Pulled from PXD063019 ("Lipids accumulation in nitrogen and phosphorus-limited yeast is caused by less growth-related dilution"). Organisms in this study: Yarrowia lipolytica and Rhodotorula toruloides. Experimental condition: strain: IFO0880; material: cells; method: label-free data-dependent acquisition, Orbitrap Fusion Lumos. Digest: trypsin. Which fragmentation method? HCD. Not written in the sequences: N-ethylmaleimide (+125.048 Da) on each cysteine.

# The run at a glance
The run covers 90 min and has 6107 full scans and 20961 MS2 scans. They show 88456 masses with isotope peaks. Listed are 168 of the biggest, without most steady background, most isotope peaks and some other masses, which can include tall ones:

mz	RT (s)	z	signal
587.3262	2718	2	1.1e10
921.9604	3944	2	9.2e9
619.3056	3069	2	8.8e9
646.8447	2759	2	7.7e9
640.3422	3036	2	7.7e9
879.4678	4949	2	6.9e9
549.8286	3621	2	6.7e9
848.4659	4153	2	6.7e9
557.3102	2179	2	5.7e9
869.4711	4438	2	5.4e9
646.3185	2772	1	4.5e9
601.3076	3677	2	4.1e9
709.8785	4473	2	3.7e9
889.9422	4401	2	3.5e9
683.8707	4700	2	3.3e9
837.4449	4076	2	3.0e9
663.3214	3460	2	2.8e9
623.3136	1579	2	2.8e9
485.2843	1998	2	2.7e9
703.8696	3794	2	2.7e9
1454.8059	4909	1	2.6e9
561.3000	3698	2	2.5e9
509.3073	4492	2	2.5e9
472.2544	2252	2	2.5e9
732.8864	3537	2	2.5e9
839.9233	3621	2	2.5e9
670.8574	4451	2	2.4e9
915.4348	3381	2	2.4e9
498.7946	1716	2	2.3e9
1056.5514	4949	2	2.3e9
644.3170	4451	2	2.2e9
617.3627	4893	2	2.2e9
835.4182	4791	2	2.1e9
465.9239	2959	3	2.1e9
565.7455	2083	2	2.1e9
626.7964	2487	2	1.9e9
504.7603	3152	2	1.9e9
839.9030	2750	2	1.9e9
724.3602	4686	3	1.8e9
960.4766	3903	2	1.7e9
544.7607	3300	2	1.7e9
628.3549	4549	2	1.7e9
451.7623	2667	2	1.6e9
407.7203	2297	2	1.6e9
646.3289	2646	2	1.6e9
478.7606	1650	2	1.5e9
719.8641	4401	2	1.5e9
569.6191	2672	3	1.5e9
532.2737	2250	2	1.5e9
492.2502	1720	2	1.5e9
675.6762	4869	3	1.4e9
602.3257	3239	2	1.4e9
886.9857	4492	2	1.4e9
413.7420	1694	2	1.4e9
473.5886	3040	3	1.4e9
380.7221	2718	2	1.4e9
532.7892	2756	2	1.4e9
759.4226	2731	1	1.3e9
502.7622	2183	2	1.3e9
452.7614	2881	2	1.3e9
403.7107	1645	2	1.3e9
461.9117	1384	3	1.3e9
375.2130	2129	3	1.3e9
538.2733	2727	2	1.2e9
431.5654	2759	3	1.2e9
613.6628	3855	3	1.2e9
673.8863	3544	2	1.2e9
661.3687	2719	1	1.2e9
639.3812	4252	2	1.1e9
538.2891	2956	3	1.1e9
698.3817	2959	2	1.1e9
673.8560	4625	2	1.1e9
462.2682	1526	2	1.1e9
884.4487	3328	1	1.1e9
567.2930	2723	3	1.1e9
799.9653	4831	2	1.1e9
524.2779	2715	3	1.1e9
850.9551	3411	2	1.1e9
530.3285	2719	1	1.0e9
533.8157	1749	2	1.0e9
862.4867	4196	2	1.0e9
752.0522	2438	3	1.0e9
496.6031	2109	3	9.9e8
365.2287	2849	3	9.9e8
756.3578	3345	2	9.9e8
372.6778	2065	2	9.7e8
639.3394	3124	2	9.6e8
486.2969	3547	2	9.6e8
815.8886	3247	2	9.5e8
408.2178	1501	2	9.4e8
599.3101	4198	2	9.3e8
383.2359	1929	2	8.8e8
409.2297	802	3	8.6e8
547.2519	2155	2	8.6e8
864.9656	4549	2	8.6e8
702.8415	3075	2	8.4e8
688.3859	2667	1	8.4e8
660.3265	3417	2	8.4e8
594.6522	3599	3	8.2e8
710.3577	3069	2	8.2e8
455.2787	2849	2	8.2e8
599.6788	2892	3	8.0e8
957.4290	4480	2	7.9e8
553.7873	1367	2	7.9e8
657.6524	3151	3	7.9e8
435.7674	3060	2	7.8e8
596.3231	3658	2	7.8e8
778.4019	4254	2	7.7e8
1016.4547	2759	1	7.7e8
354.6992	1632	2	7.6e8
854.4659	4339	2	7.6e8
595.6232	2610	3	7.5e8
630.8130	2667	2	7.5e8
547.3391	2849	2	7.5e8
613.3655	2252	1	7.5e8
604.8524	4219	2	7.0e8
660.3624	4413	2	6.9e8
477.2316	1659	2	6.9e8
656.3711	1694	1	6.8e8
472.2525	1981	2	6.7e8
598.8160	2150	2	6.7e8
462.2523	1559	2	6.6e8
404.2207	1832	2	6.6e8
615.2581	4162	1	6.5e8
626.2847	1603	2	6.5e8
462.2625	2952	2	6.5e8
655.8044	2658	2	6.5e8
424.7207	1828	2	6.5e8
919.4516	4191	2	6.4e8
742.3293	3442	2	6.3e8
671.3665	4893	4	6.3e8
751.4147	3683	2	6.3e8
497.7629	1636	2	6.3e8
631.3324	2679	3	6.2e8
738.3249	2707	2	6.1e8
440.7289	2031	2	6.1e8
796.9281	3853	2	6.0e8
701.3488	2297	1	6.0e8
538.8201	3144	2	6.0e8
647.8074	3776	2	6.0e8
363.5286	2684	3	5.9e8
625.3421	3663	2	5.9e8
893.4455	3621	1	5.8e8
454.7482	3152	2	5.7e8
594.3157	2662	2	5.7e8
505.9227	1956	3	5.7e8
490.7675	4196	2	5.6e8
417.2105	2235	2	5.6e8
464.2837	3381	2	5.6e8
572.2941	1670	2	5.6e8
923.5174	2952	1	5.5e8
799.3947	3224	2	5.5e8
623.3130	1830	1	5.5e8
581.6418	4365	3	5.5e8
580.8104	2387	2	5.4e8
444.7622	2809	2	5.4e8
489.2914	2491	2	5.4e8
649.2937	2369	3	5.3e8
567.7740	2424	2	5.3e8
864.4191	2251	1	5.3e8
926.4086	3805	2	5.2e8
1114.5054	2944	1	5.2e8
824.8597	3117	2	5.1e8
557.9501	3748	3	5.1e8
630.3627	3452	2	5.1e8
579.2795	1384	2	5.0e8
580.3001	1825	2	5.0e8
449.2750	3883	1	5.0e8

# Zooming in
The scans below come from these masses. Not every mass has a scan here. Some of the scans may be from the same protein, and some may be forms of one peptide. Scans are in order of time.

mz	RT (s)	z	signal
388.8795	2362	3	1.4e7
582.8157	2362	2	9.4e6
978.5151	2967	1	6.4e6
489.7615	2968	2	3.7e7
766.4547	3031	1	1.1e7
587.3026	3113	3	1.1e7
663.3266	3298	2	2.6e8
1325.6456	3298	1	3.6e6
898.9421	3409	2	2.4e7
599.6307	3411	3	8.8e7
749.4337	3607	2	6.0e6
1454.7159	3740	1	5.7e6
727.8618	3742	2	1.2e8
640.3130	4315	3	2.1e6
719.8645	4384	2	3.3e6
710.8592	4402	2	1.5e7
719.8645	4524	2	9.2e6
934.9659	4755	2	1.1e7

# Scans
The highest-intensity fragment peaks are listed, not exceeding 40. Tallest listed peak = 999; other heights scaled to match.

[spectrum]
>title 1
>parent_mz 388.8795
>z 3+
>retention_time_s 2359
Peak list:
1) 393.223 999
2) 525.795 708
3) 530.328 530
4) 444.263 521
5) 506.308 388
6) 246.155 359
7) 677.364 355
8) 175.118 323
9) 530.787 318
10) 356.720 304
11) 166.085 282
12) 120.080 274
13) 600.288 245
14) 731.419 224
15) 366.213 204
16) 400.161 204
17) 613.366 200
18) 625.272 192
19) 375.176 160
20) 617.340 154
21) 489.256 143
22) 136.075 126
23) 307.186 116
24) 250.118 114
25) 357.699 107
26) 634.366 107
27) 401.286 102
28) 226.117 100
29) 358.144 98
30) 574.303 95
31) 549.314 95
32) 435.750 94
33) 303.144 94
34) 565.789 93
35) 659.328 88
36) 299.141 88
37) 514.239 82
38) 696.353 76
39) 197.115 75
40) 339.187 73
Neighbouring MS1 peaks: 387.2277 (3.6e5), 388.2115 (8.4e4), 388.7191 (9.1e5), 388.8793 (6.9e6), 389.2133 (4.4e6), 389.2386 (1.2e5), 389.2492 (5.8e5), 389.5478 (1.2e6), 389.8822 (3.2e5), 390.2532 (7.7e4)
Assigned peaks:
- 175.118: y1 +R
- 246.155: y2 +A
- 393.223: y3 +F
- 197.115: y3^2
- 506.308: y4 +L
- 634.366: y5 +Q
- 731.419: y6 +P
- 366.213: y6^2
- 444.263: y7^2 +R
- 525.795: y8^2 +Y
- 659.328: b5
- 617.340: y5-NH3
- 357.699: y6-NH3^2
- 435.750: y7-NH3^2
- 514.239: b4-NH3
- 250.118: a2
- 226.117: int PQ
- 120.080: F immonium
- 136.075: Y immonium
Putative peptide: NYRPQLFAR
Confidence: confident
Lower-ranked matches: none found

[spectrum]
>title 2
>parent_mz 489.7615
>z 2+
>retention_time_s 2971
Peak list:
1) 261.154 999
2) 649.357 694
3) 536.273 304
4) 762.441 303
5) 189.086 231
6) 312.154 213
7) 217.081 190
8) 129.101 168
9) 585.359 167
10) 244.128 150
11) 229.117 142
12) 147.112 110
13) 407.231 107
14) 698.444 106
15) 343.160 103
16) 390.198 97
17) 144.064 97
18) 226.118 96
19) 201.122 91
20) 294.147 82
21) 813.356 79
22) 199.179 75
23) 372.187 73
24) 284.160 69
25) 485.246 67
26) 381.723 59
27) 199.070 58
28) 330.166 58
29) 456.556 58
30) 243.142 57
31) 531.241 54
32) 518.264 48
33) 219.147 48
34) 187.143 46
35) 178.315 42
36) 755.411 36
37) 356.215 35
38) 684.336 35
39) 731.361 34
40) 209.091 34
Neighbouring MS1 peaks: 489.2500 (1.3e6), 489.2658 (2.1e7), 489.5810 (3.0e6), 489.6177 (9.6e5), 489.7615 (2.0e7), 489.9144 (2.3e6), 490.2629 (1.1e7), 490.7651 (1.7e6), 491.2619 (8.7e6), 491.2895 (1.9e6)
Assigned peaks:
- 147.112: y1 +K
- 294.147: y2 +M[Oxidation]
- 407.231: y3 +L
- 536.273: y4 +E
- 649.357: y5 +I
- 762.441: y6 +I
- 381.723: y6^2
- 217.081: b2 +DT
- 330.166: b3 +I
- 129.101: y1-H2O
- 518.264: y4-H2O
- 585.359: y5-CH4SO
- 698.444: y6-CH4SO
- 199.070: b2-H2O
- 312.154: b3-H2O
- 189.086: a2
- 356.215: int IIE
Putative peptide: DTIIELM[Oxidation]K
Confidence: confident
Lower-ranked matches: none found

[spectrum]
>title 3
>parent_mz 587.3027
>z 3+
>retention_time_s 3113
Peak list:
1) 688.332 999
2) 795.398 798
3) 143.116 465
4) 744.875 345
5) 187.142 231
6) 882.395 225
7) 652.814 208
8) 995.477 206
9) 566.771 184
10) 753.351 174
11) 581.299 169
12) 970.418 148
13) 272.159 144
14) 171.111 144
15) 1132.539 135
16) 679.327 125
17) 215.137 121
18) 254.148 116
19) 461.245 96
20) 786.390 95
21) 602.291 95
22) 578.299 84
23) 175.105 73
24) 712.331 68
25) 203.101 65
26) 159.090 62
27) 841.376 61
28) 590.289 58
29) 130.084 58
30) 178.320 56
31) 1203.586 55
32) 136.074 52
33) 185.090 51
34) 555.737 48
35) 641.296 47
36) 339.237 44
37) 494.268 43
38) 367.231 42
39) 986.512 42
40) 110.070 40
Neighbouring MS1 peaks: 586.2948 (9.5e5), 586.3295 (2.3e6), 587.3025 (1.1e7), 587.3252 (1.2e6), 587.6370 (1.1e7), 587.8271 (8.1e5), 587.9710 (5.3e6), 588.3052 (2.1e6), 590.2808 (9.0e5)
Assigned peaks:
- 461.245: y4
- 590.289: y5 +E
- 753.351: y6 +Y
- 882.395: y7 +E
- 995.477: y8 +L
- 1132.539: y9 +H
- 566.771: y9^2
- 602.291: y10^2 +A
- 652.814: y11^2 +T
- 688.332: y12^2 +A
- 744.875: y13^2 +I
- 795.398: y14^2 +T
- 171.111: b2 +GI
- 272.159: b3 +T
- 679.327: y12-H2O^2
- 786.390: y14-H2O^2
- 254.148: b3-H2O
- 367.231: b4-H2O
- 143.116: a2
- 581.299: p-H2O^3
- 187.142: int IT-CO
- 215.137: int IT
- 110.070: H immonium
- 136.074: Y immonium
Putative peptide: GITIATAHLEYETANR
Confidence: confident
Lower-ranked matches: none found

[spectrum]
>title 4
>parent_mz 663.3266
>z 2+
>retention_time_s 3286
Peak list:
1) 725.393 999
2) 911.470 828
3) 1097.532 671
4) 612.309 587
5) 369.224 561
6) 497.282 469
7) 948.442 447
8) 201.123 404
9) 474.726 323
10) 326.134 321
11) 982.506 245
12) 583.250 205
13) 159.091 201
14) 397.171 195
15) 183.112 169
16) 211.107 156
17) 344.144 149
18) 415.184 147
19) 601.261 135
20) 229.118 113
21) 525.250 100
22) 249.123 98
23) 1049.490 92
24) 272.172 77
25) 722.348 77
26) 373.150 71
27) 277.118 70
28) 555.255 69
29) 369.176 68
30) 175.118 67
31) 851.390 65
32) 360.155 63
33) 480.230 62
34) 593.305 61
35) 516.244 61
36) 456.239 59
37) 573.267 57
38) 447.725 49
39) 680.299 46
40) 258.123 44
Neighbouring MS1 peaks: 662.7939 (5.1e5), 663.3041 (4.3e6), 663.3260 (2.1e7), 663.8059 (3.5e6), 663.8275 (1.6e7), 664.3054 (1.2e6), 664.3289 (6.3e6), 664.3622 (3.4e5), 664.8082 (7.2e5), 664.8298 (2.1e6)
Assigned peaks:
- 175.118: y1 +R
- 272.172: y2 +P
- 369.224: y3 +P
- 497.282: y4 +Q
- 612.309: y5 +D
- 725.393: y6 +L
- 911.470: y7 +W
- 456.239: y7^2
- 982.506: y8 +A
- 1097.532: y9 +D
- 229.118: b2 +EV
- 344.144: b3 +D
- 415.184: b4 +A
- 601.261: b5 +W
- 447.725: y7-NH3^2
- 211.107: b2-H2O
- 326.134: b3-H2O
- 397.171: b4-H2O
- 583.250: b5-H2O
- 201.123: a2
- 573.267: a5
- 258.123: int AW
- 373.150: int DAW
- 159.091: W immonium
Putative peptide: EVDAWLDQPPR
Confidence: confident
Lower-ranked matches: none found

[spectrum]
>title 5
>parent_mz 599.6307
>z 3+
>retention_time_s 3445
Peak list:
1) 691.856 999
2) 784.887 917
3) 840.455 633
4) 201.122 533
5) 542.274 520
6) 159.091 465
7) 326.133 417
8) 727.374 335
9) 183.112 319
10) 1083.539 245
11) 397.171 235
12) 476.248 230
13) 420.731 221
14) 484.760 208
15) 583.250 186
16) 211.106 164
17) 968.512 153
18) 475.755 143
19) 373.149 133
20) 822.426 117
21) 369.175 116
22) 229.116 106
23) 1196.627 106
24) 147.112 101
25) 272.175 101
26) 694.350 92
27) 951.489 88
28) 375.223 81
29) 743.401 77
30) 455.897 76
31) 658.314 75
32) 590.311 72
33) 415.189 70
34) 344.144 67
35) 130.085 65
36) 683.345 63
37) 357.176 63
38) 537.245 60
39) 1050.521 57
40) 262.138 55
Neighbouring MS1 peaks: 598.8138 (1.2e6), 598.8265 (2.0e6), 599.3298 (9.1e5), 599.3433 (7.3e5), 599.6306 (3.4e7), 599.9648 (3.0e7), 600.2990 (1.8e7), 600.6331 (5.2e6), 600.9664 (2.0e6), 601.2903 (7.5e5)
Against scan 4, this peptide measures about 471.23 Da heavier. The peaks in common include scan 4's b2 and b3. Moved by the same mass: scan 4's y2 to 743.401 (y6 here), y3 to 840.455 (y7 here), y4 to 968.512 (y8 here), y5 to 1083.539 (y9 here), y6 to 1196.627 (y10 here).
Assigned peaks:
- 147.112: y1 +K
- 262.138: y2 +D
- 375.223: y3 +L
- 743.401: y6 +PRD
- 840.455: y7 +P
- 420.731: y7^2
- 968.512: y8 +Q
- 484.760: y8^2
- 1083.539: y9 +D
- 542.274: y9^2
- 1196.627: y10 +L
- 691.856: y11^2 +W
- 727.374: y12^2 +A
- 784.887: y13^2 +D
- 229.116: b2 +EV
- 344.144: b3 +D
- 130.085: y1-NH3
- 951.489: y8-NH3
- 475.755: y8-H2O^2
- 476.248: y8-NH3^2
- 683.345: y11-NH3^2
- 211.106: b2-H2O
- 326.133: b3-H2O
- 397.171: b4-H2O
- 583.250: b5-H2O
- 201.122: a2
- 357.176: int LDQ
- 373.149: int DAW
- 694.350: int PPRDLD
- 159.091: W immonium
Putative peptide: EVDAWLDQPPRDLDK
Confidence: confident
Lower-ranked matches: none found

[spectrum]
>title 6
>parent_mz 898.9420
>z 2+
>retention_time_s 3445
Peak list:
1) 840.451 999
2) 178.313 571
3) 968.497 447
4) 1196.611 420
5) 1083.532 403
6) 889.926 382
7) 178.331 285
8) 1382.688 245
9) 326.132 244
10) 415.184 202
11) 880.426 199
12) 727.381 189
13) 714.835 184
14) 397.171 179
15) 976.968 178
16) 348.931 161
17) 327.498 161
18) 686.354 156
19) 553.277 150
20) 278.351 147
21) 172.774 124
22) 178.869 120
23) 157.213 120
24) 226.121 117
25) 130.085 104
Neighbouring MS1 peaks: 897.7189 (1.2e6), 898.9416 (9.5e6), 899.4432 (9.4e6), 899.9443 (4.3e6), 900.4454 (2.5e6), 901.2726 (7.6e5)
The same neutral mass as scan 5, at another charge and at about the same time. The peaks in common include that scan's y7, y8, y9, y10 and y12^2.
Assigned peaks:
- 840.451: y7
- 968.497: y8 +Q
- 1083.532: y9 +D
- 1196.611: y10 +L
- 1382.688: y11 +W
- 727.381: y12^2 +A
- 415.184: b4
- 130.085: y1-NH3
- 326.132: b3-H2O
- 397.171: b4-H2O
- 889.926: p-H2O^2
Putative peptide: EVDAWLDQPPRDLDK
Confidence: fairly confident
Lower-ranked matches: none found

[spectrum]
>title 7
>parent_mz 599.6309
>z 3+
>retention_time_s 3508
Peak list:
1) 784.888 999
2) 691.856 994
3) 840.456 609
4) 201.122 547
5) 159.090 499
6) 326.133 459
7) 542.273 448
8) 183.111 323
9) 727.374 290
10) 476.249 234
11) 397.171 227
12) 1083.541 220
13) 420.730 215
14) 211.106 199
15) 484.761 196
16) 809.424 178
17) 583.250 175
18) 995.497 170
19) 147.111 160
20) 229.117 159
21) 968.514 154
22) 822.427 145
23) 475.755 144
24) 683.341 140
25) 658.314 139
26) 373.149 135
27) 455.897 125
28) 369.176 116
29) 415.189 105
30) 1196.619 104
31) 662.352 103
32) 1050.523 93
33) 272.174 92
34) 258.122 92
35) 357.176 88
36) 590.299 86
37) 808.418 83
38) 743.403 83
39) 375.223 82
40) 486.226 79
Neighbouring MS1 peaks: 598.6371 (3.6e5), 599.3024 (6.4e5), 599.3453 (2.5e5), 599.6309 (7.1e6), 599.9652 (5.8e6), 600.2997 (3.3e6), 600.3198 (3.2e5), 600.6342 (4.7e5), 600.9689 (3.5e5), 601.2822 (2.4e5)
The same precursor as scan 5. The peaks in common include scan 5's y8, y8^2, y9, y9^2, y10, y11^2, y12^2 and y13^2.
Assigned peaks:
- 147.111: y1 +K
- 375.223: y3 +LD
- 743.403: y6 +PRD
- 840.456: y7 +P
- 420.730: y7^2
- 968.514: y8 +Q
- 484.761: y8^2
- 1083.541: y9 +D
- 542.273: y9^2
- 1196.619: y10 +L
- 691.856: y11^2 +W
- 727.374: y12^2 +A
- 784.888: y13^2 +D
- 229.117: b2 +EV
- 475.755: y8-H2O^2
- 476.249: y8-NH3^2
- 590.299: y10-NH3^2
- 683.341: y11-NH3^2
- 211.106: b2-H2O
- 326.133: b3-H2O
- 397.171: b4-H2O
- 583.250: b5-H2O
- 201.122: a2
- 258.122: int AW
- 357.176: int LDQ
- 373.149: int DAW
- 159.090: W immonium
Putative peptide: EVDAWLDQPPRDLDK
Confidence: confident
Lower-ranked matches: none found

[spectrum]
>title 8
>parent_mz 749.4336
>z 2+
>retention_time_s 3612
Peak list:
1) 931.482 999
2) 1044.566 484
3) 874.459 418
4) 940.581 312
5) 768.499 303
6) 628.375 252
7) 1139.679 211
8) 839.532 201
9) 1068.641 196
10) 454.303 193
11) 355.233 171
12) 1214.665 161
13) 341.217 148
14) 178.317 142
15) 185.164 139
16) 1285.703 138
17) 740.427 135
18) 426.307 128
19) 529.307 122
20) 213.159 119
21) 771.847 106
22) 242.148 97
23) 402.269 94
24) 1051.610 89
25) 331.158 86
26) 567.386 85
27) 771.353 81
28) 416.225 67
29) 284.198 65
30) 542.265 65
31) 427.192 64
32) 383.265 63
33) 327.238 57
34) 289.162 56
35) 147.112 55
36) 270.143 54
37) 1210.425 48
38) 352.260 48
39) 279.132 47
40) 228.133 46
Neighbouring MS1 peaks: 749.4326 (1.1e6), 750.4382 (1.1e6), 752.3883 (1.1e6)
Assigned peaks:
- 147.112: y1 +K
- 874.459: y9
- 931.482: y10 +G
- 1044.566: y11 +L
- 1214.665: y13 +GL
- 1285.703: y14 +A
- 213.159: b2 +VL
- 284.198: b3 +A
- 341.217: b4 +G
- 454.303: b5 +L
- 567.386: b6 +L
- 185.164: a2
- 426.307: a5
- 740.427: p-H2O^2
- 242.148: int LAG
- 355.233: int LAGL
Putative peptide: VLAGLLGPSAQGSVTK
Confidence: fairly confident
Lower-ranked matches: none found

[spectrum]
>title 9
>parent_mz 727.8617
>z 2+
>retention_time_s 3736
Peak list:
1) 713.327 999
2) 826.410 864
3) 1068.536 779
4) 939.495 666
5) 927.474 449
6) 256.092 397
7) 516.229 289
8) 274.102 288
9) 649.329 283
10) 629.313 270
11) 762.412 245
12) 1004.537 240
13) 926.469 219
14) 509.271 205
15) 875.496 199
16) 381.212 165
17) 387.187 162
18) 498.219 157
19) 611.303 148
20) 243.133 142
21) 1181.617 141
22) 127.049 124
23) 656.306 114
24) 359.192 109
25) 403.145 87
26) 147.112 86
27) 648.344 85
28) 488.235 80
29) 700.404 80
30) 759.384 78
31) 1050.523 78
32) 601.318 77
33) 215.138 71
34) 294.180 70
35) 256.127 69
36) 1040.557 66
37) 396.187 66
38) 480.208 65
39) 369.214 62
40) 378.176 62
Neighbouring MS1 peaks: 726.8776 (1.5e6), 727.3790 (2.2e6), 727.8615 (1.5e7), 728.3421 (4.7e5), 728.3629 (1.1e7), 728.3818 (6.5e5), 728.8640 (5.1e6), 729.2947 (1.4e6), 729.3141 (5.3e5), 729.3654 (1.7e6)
Assigned peaks:
- 147.112: y1 +K
- 294.180: y2 +F
- 381.212: y3 +S
- 509.271: y5 +GA
- 656.306: y6 +M[Oxidation]
- 713.327: y7 +G
- 826.410: y8 +I
- 939.495: y9 +I
- 1068.536: y10 +E
- 1181.617: y11 +I
- 274.102: b3 +GSE
- 387.187: b4 +I
- 516.229: b5 +E
- 629.313: b6 +I
- 649.329: y7-CH4SO
- 762.412: y8-CH4SO
- 875.496: y9-CH4SO
- 1004.537: y10-CH4SO
- 1050.523: y10-H2O
- 127.049: b2-H2O
- 256.092: b3-H2O
- 498.219: b5-H2O
- 611.303: b6-H2O
- 359.192: a4
- 488.235: a5
- 601.318: a6
- 215.138: int EI-CO
- 243.133: int EI
Putative peptide: GSEIEIIGM[Oxidation]GASFK
Confidence: confident
Lower-ranked matches: none found

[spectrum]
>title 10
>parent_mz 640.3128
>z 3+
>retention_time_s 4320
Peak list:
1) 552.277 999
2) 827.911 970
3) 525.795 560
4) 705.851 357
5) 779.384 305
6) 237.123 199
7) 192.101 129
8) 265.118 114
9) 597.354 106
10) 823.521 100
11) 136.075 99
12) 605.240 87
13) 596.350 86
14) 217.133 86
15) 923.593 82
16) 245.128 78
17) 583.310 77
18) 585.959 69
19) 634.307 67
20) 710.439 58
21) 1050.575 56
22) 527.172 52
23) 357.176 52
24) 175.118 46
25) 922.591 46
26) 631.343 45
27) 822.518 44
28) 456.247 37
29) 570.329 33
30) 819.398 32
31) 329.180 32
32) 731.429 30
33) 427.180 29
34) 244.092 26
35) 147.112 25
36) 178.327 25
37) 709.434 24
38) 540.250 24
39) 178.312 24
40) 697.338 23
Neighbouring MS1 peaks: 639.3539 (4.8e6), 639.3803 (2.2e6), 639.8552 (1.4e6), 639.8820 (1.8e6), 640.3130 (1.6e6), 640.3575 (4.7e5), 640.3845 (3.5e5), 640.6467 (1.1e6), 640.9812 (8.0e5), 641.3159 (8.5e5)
Assigned peaks:
- 175.118: y1 +R
- 1050.575: y8
- 525.795: y8^2
- 583.310: y9^2 +N[Deamidated]
- 705.851: y11^2 +MN
- 779.384: y12^2 +F
- 827.911: y13^2 +P
- 552.277: y13^3
- 585.959: y14^3 +T
- 265.118: b2 +YT
- 697.338: y11-NH3^2
- 819.398: y13-NH3^2
- 237.123: a2
- 634.307: p-H2O^3
- 217.133: int PF-CO
- 245.128: int PF
- 605.240: int PFMNN[Deamidated]
- 136.075: Y immonium
Putative peptide: YTPFMNN[Deamidated]YRPQLFAR
Confidence: confident
Lower-ranked matches: none found

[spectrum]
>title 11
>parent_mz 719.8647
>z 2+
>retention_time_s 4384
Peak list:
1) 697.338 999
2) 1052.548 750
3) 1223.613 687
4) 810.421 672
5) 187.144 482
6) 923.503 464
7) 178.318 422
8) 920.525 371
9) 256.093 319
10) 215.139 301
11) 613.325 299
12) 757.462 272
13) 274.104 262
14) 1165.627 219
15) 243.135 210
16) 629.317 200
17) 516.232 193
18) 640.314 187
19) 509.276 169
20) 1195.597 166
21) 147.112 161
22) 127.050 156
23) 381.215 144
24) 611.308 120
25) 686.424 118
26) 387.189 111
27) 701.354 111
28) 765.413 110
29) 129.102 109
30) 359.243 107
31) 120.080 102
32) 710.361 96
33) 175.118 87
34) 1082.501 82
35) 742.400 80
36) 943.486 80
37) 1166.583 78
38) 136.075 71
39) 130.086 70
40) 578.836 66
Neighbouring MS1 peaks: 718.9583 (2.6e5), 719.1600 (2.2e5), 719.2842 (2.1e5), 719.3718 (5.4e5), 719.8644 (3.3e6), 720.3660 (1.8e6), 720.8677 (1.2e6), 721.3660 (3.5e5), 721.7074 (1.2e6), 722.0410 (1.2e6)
Relative to scan 9, this peptide measures about 15.99 Da lighter. The peaks in common include that scan's b3, b4, b5, b6, y1, y3 and y5. Moved by the same mass: scan 9's y6 to 640.314, y7 to 697.338, y8 to 810.421, y9 to 923.503, y10 to 1052.548.
Assigned peaks:
- 147.112: y1 +K
- 381.215: y3 +SF
- 509.276: y5 +GA
- 640.314: y6 +M
- 697.338: y7 +G
- 810.421: y8 +I
- 923.503: y9 +I
- 1052.548: y10 +E
- 1165.627: y11 +I
- 274.104: b3 +GSE
- 387.189: b4 +I
- 516.232: b5 +E
- 629.317: b6 +I
- 742.400: b7 +I
- 129.102: y1-H2O
- 130.086: y1-NH3
- 127.050: b2-H2O
- 256.093: b3-H2O
- 611.308: b6-H2O
- 215.139: int EI-CO
- 243.135: int EI
- 120.080: F immonium
Putative peptide: GSEIEIIGMGASFK
Confidence: confident
Lower-ranked matches: none found

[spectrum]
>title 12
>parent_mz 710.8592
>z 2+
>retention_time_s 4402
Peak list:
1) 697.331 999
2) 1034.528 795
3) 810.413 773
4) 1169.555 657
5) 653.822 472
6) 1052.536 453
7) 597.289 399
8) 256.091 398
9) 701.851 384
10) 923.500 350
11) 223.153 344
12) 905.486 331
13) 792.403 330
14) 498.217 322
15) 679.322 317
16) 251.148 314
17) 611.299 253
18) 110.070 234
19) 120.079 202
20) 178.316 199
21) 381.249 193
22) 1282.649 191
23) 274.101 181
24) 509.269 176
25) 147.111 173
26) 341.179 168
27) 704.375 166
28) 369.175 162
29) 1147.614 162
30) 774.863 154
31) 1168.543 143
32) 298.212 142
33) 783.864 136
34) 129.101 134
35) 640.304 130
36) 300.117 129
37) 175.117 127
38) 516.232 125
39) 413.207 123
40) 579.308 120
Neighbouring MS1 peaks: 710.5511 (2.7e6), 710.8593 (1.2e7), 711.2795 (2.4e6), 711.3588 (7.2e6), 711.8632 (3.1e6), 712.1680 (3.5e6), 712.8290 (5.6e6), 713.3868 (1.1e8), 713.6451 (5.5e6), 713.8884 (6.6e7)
Against scan 11, the neutral mass is about 18.01 Da lighter. The peaks in common include scan 11's b3, y1, y5, y6, y7, y8 and y9. Shifted by that mass: that scan's b5 to 498.217, b6 to 611.299, y10 to 1034.528, y11 to 1147.614.
Assigned peaks:
- 147.111: y1 +K
- 509.269: y5
- 640.304: y6 +M
- 697.331: y7 +G
- 810.413: y8 +I
- 923.500: y9 +I
- 1034.528: y10 +E[Dehydrated]
- 1147.614: y11 +I
- 274.101: b3 +GSE
- 498.217: b5 +IE[Dehydrated]
- 611.299: b6 +I
- 129.101: y1-H2O
- 679.322: y7-H2O
- 792.403: y8-H2O
- 905.486: y9-H2O
- 256.091: b3-H2O
- 369.175: b4-H2O
- 701.851: p-H2O^2
- 120.079: F immonium
Putative peptide: GSEIE[Dehydrated]IIGMGASFK
Confidence: tentative
Lower-ranked matches: none found

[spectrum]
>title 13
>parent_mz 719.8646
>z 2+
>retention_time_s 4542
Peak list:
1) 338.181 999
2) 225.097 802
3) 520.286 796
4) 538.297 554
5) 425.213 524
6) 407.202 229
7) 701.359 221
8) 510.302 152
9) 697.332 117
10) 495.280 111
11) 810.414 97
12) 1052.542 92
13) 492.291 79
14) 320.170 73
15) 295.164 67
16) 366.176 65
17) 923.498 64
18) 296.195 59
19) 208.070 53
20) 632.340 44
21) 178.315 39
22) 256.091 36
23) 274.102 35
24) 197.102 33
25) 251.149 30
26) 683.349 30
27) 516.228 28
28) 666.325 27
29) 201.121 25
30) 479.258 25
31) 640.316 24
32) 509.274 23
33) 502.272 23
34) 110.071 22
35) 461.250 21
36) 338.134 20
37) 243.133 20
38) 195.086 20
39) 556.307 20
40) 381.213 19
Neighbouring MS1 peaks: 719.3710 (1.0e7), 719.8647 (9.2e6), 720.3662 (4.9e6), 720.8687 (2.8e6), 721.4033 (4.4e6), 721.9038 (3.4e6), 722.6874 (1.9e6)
The same precursor as scan 11, but 3 min later. The peaks in common include that scan's b5, y3, y5, y6, y7, y8, y9 and y10.
Assigned peaks:
- 381.213: y3 +SFK
- 509.274: y5 +GA
- 640.316: y6 +M
- 697.332: y7 +G
- 810.414: y8 +I
- 923.498: y9 +I
- 1052.542: y10 +E
- 274.102: b3 +GSE
- 516.228: b5 +IE
- 256.091: b3-H2O
Putative peptide: GSEIEIIGMGASFK
Confidence: fairly confident
Lower-ranked matches: none found

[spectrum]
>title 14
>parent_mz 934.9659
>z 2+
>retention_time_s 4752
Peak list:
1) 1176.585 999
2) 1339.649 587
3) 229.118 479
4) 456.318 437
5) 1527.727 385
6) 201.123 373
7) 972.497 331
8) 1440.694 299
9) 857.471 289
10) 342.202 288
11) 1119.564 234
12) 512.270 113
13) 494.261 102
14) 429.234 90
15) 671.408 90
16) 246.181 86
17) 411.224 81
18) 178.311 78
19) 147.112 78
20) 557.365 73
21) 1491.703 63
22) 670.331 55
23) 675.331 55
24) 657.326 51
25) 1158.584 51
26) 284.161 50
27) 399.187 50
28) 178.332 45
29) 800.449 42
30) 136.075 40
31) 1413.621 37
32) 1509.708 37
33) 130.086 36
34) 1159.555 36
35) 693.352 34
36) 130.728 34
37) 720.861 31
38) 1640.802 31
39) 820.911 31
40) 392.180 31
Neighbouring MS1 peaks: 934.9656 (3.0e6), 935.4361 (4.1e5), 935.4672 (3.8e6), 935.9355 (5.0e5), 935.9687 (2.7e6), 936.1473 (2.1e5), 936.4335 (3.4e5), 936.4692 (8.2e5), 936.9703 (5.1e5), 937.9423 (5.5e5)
Assigned peaks:
- 147.112: y1 +K
- 246.181: y2 +V
- 456.318: y4 +PI
- 557.365: y5 +T
- 671.408: y6 +N
- 800.449: y7 +E
- 857.471: y8 +G
- 972.497: y9 +D
- 1119.564: y10 +F
- 1176.585: y11 +G
- 1339.649: y12 +Y
- 670.331: y12^2
- 1440.694: y13 +T
- 1527.727: y14 +S
- 1640.802: y15 +L
- 820.911: y15^2
- 229.118: b2 +DL
- 342.202: b3 +L
- 429.234: b4 +S
- 693.352: b6 +TY
- 1413.621: b13
- 130.086: y1-NH3
- 1158.584: y11-H2O
- 1159.555: y11-NH3
- 1509.708: y14-H2O
- 411.224: b4-H2O
- 512.270: b5-H2O
- 675.331: b6-H2O
- 201.123: a2
- 136.075: Y immonium
Putative peptide: DLLSTYGFDGENTPIVK
Confidence: confident
Lower-ranked matches: none found

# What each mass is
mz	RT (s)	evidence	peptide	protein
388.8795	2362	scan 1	NYRPQLFAR	Elongation factor Tu (A0A0K3CJK3)
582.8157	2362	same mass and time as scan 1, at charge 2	NYRPQLFAR	Elongation factor Tu (A0A0K3CJK3)
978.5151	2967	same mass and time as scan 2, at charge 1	DTIIELM[Oxidation]K	Elongation factor Tu (A0A0K3CJK3)
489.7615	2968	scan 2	DTIIELM[Oxidation]K	Elongation factor Tu (A0A0K3CJK3)
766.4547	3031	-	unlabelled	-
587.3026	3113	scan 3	GITIATAHLEYETANR	Elongation factor Tu (A0A0K3CJK3)
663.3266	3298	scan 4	EVDAWLDQPPR	Elongation factor Tu (A0A0K3CJK3)
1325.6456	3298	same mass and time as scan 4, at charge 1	EVDAWLDQPPR	Elongation factor Tu (A0A0K3CJK3)
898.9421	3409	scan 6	EVDAWLDQPPRDLDK	Elongation factor Tu (A0A0K3CJK3)
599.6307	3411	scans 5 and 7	EVDAWLDQPPRDLDK	Elongation factor Tu (A0A0K3CJK3)
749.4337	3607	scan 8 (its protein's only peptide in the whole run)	VLAGLLGPSAQGSVTK	Putative methyltransferase-domain containing protein (A0A2T0A283) (rests on one peptide)
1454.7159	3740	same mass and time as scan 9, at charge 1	GSEIEIIGM[Oxidation]GASFK	Elongation factor Tu (A0A0K3CJK3)
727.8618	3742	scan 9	GSEIEIIGM[Oxidation]GASFK	Elongation factor Tu (A0A0K3CJK3)
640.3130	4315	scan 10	YTPFMNN[Deamidated]YRPQLFAR	Elongation factor Tu (A0A0K3CJK3)
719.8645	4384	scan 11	GSEIEIIGMGASFK	Elongation factor Tu (A0A0K3CJK3)
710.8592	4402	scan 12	GSEIE[Dehydrated]IIGMGASFK (uncertain)	Elongation factor Tu (A0A0K3CJK3), if the peptide is right
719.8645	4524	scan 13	GSEIEIIGMGASFK	Elongation factor Tu (A0A0K3CJK3)
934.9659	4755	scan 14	DLLSTYGFDGENTPIVK	Elongation factor Tu (A0A0K3CJK3)

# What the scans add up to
- Scans 1, 2, 3, 4, 5, 6, 7, 9, 10, 11, 13 and 14: 8 peptides of Elongation factor Tu (FGENESH: predicted gene_8.421, A0A0K3CJK3). These scans cover residues 123-138, 219-235, 252-274, 305-318 and 385-399 of its 464 residues. Scan 12 may belong here too.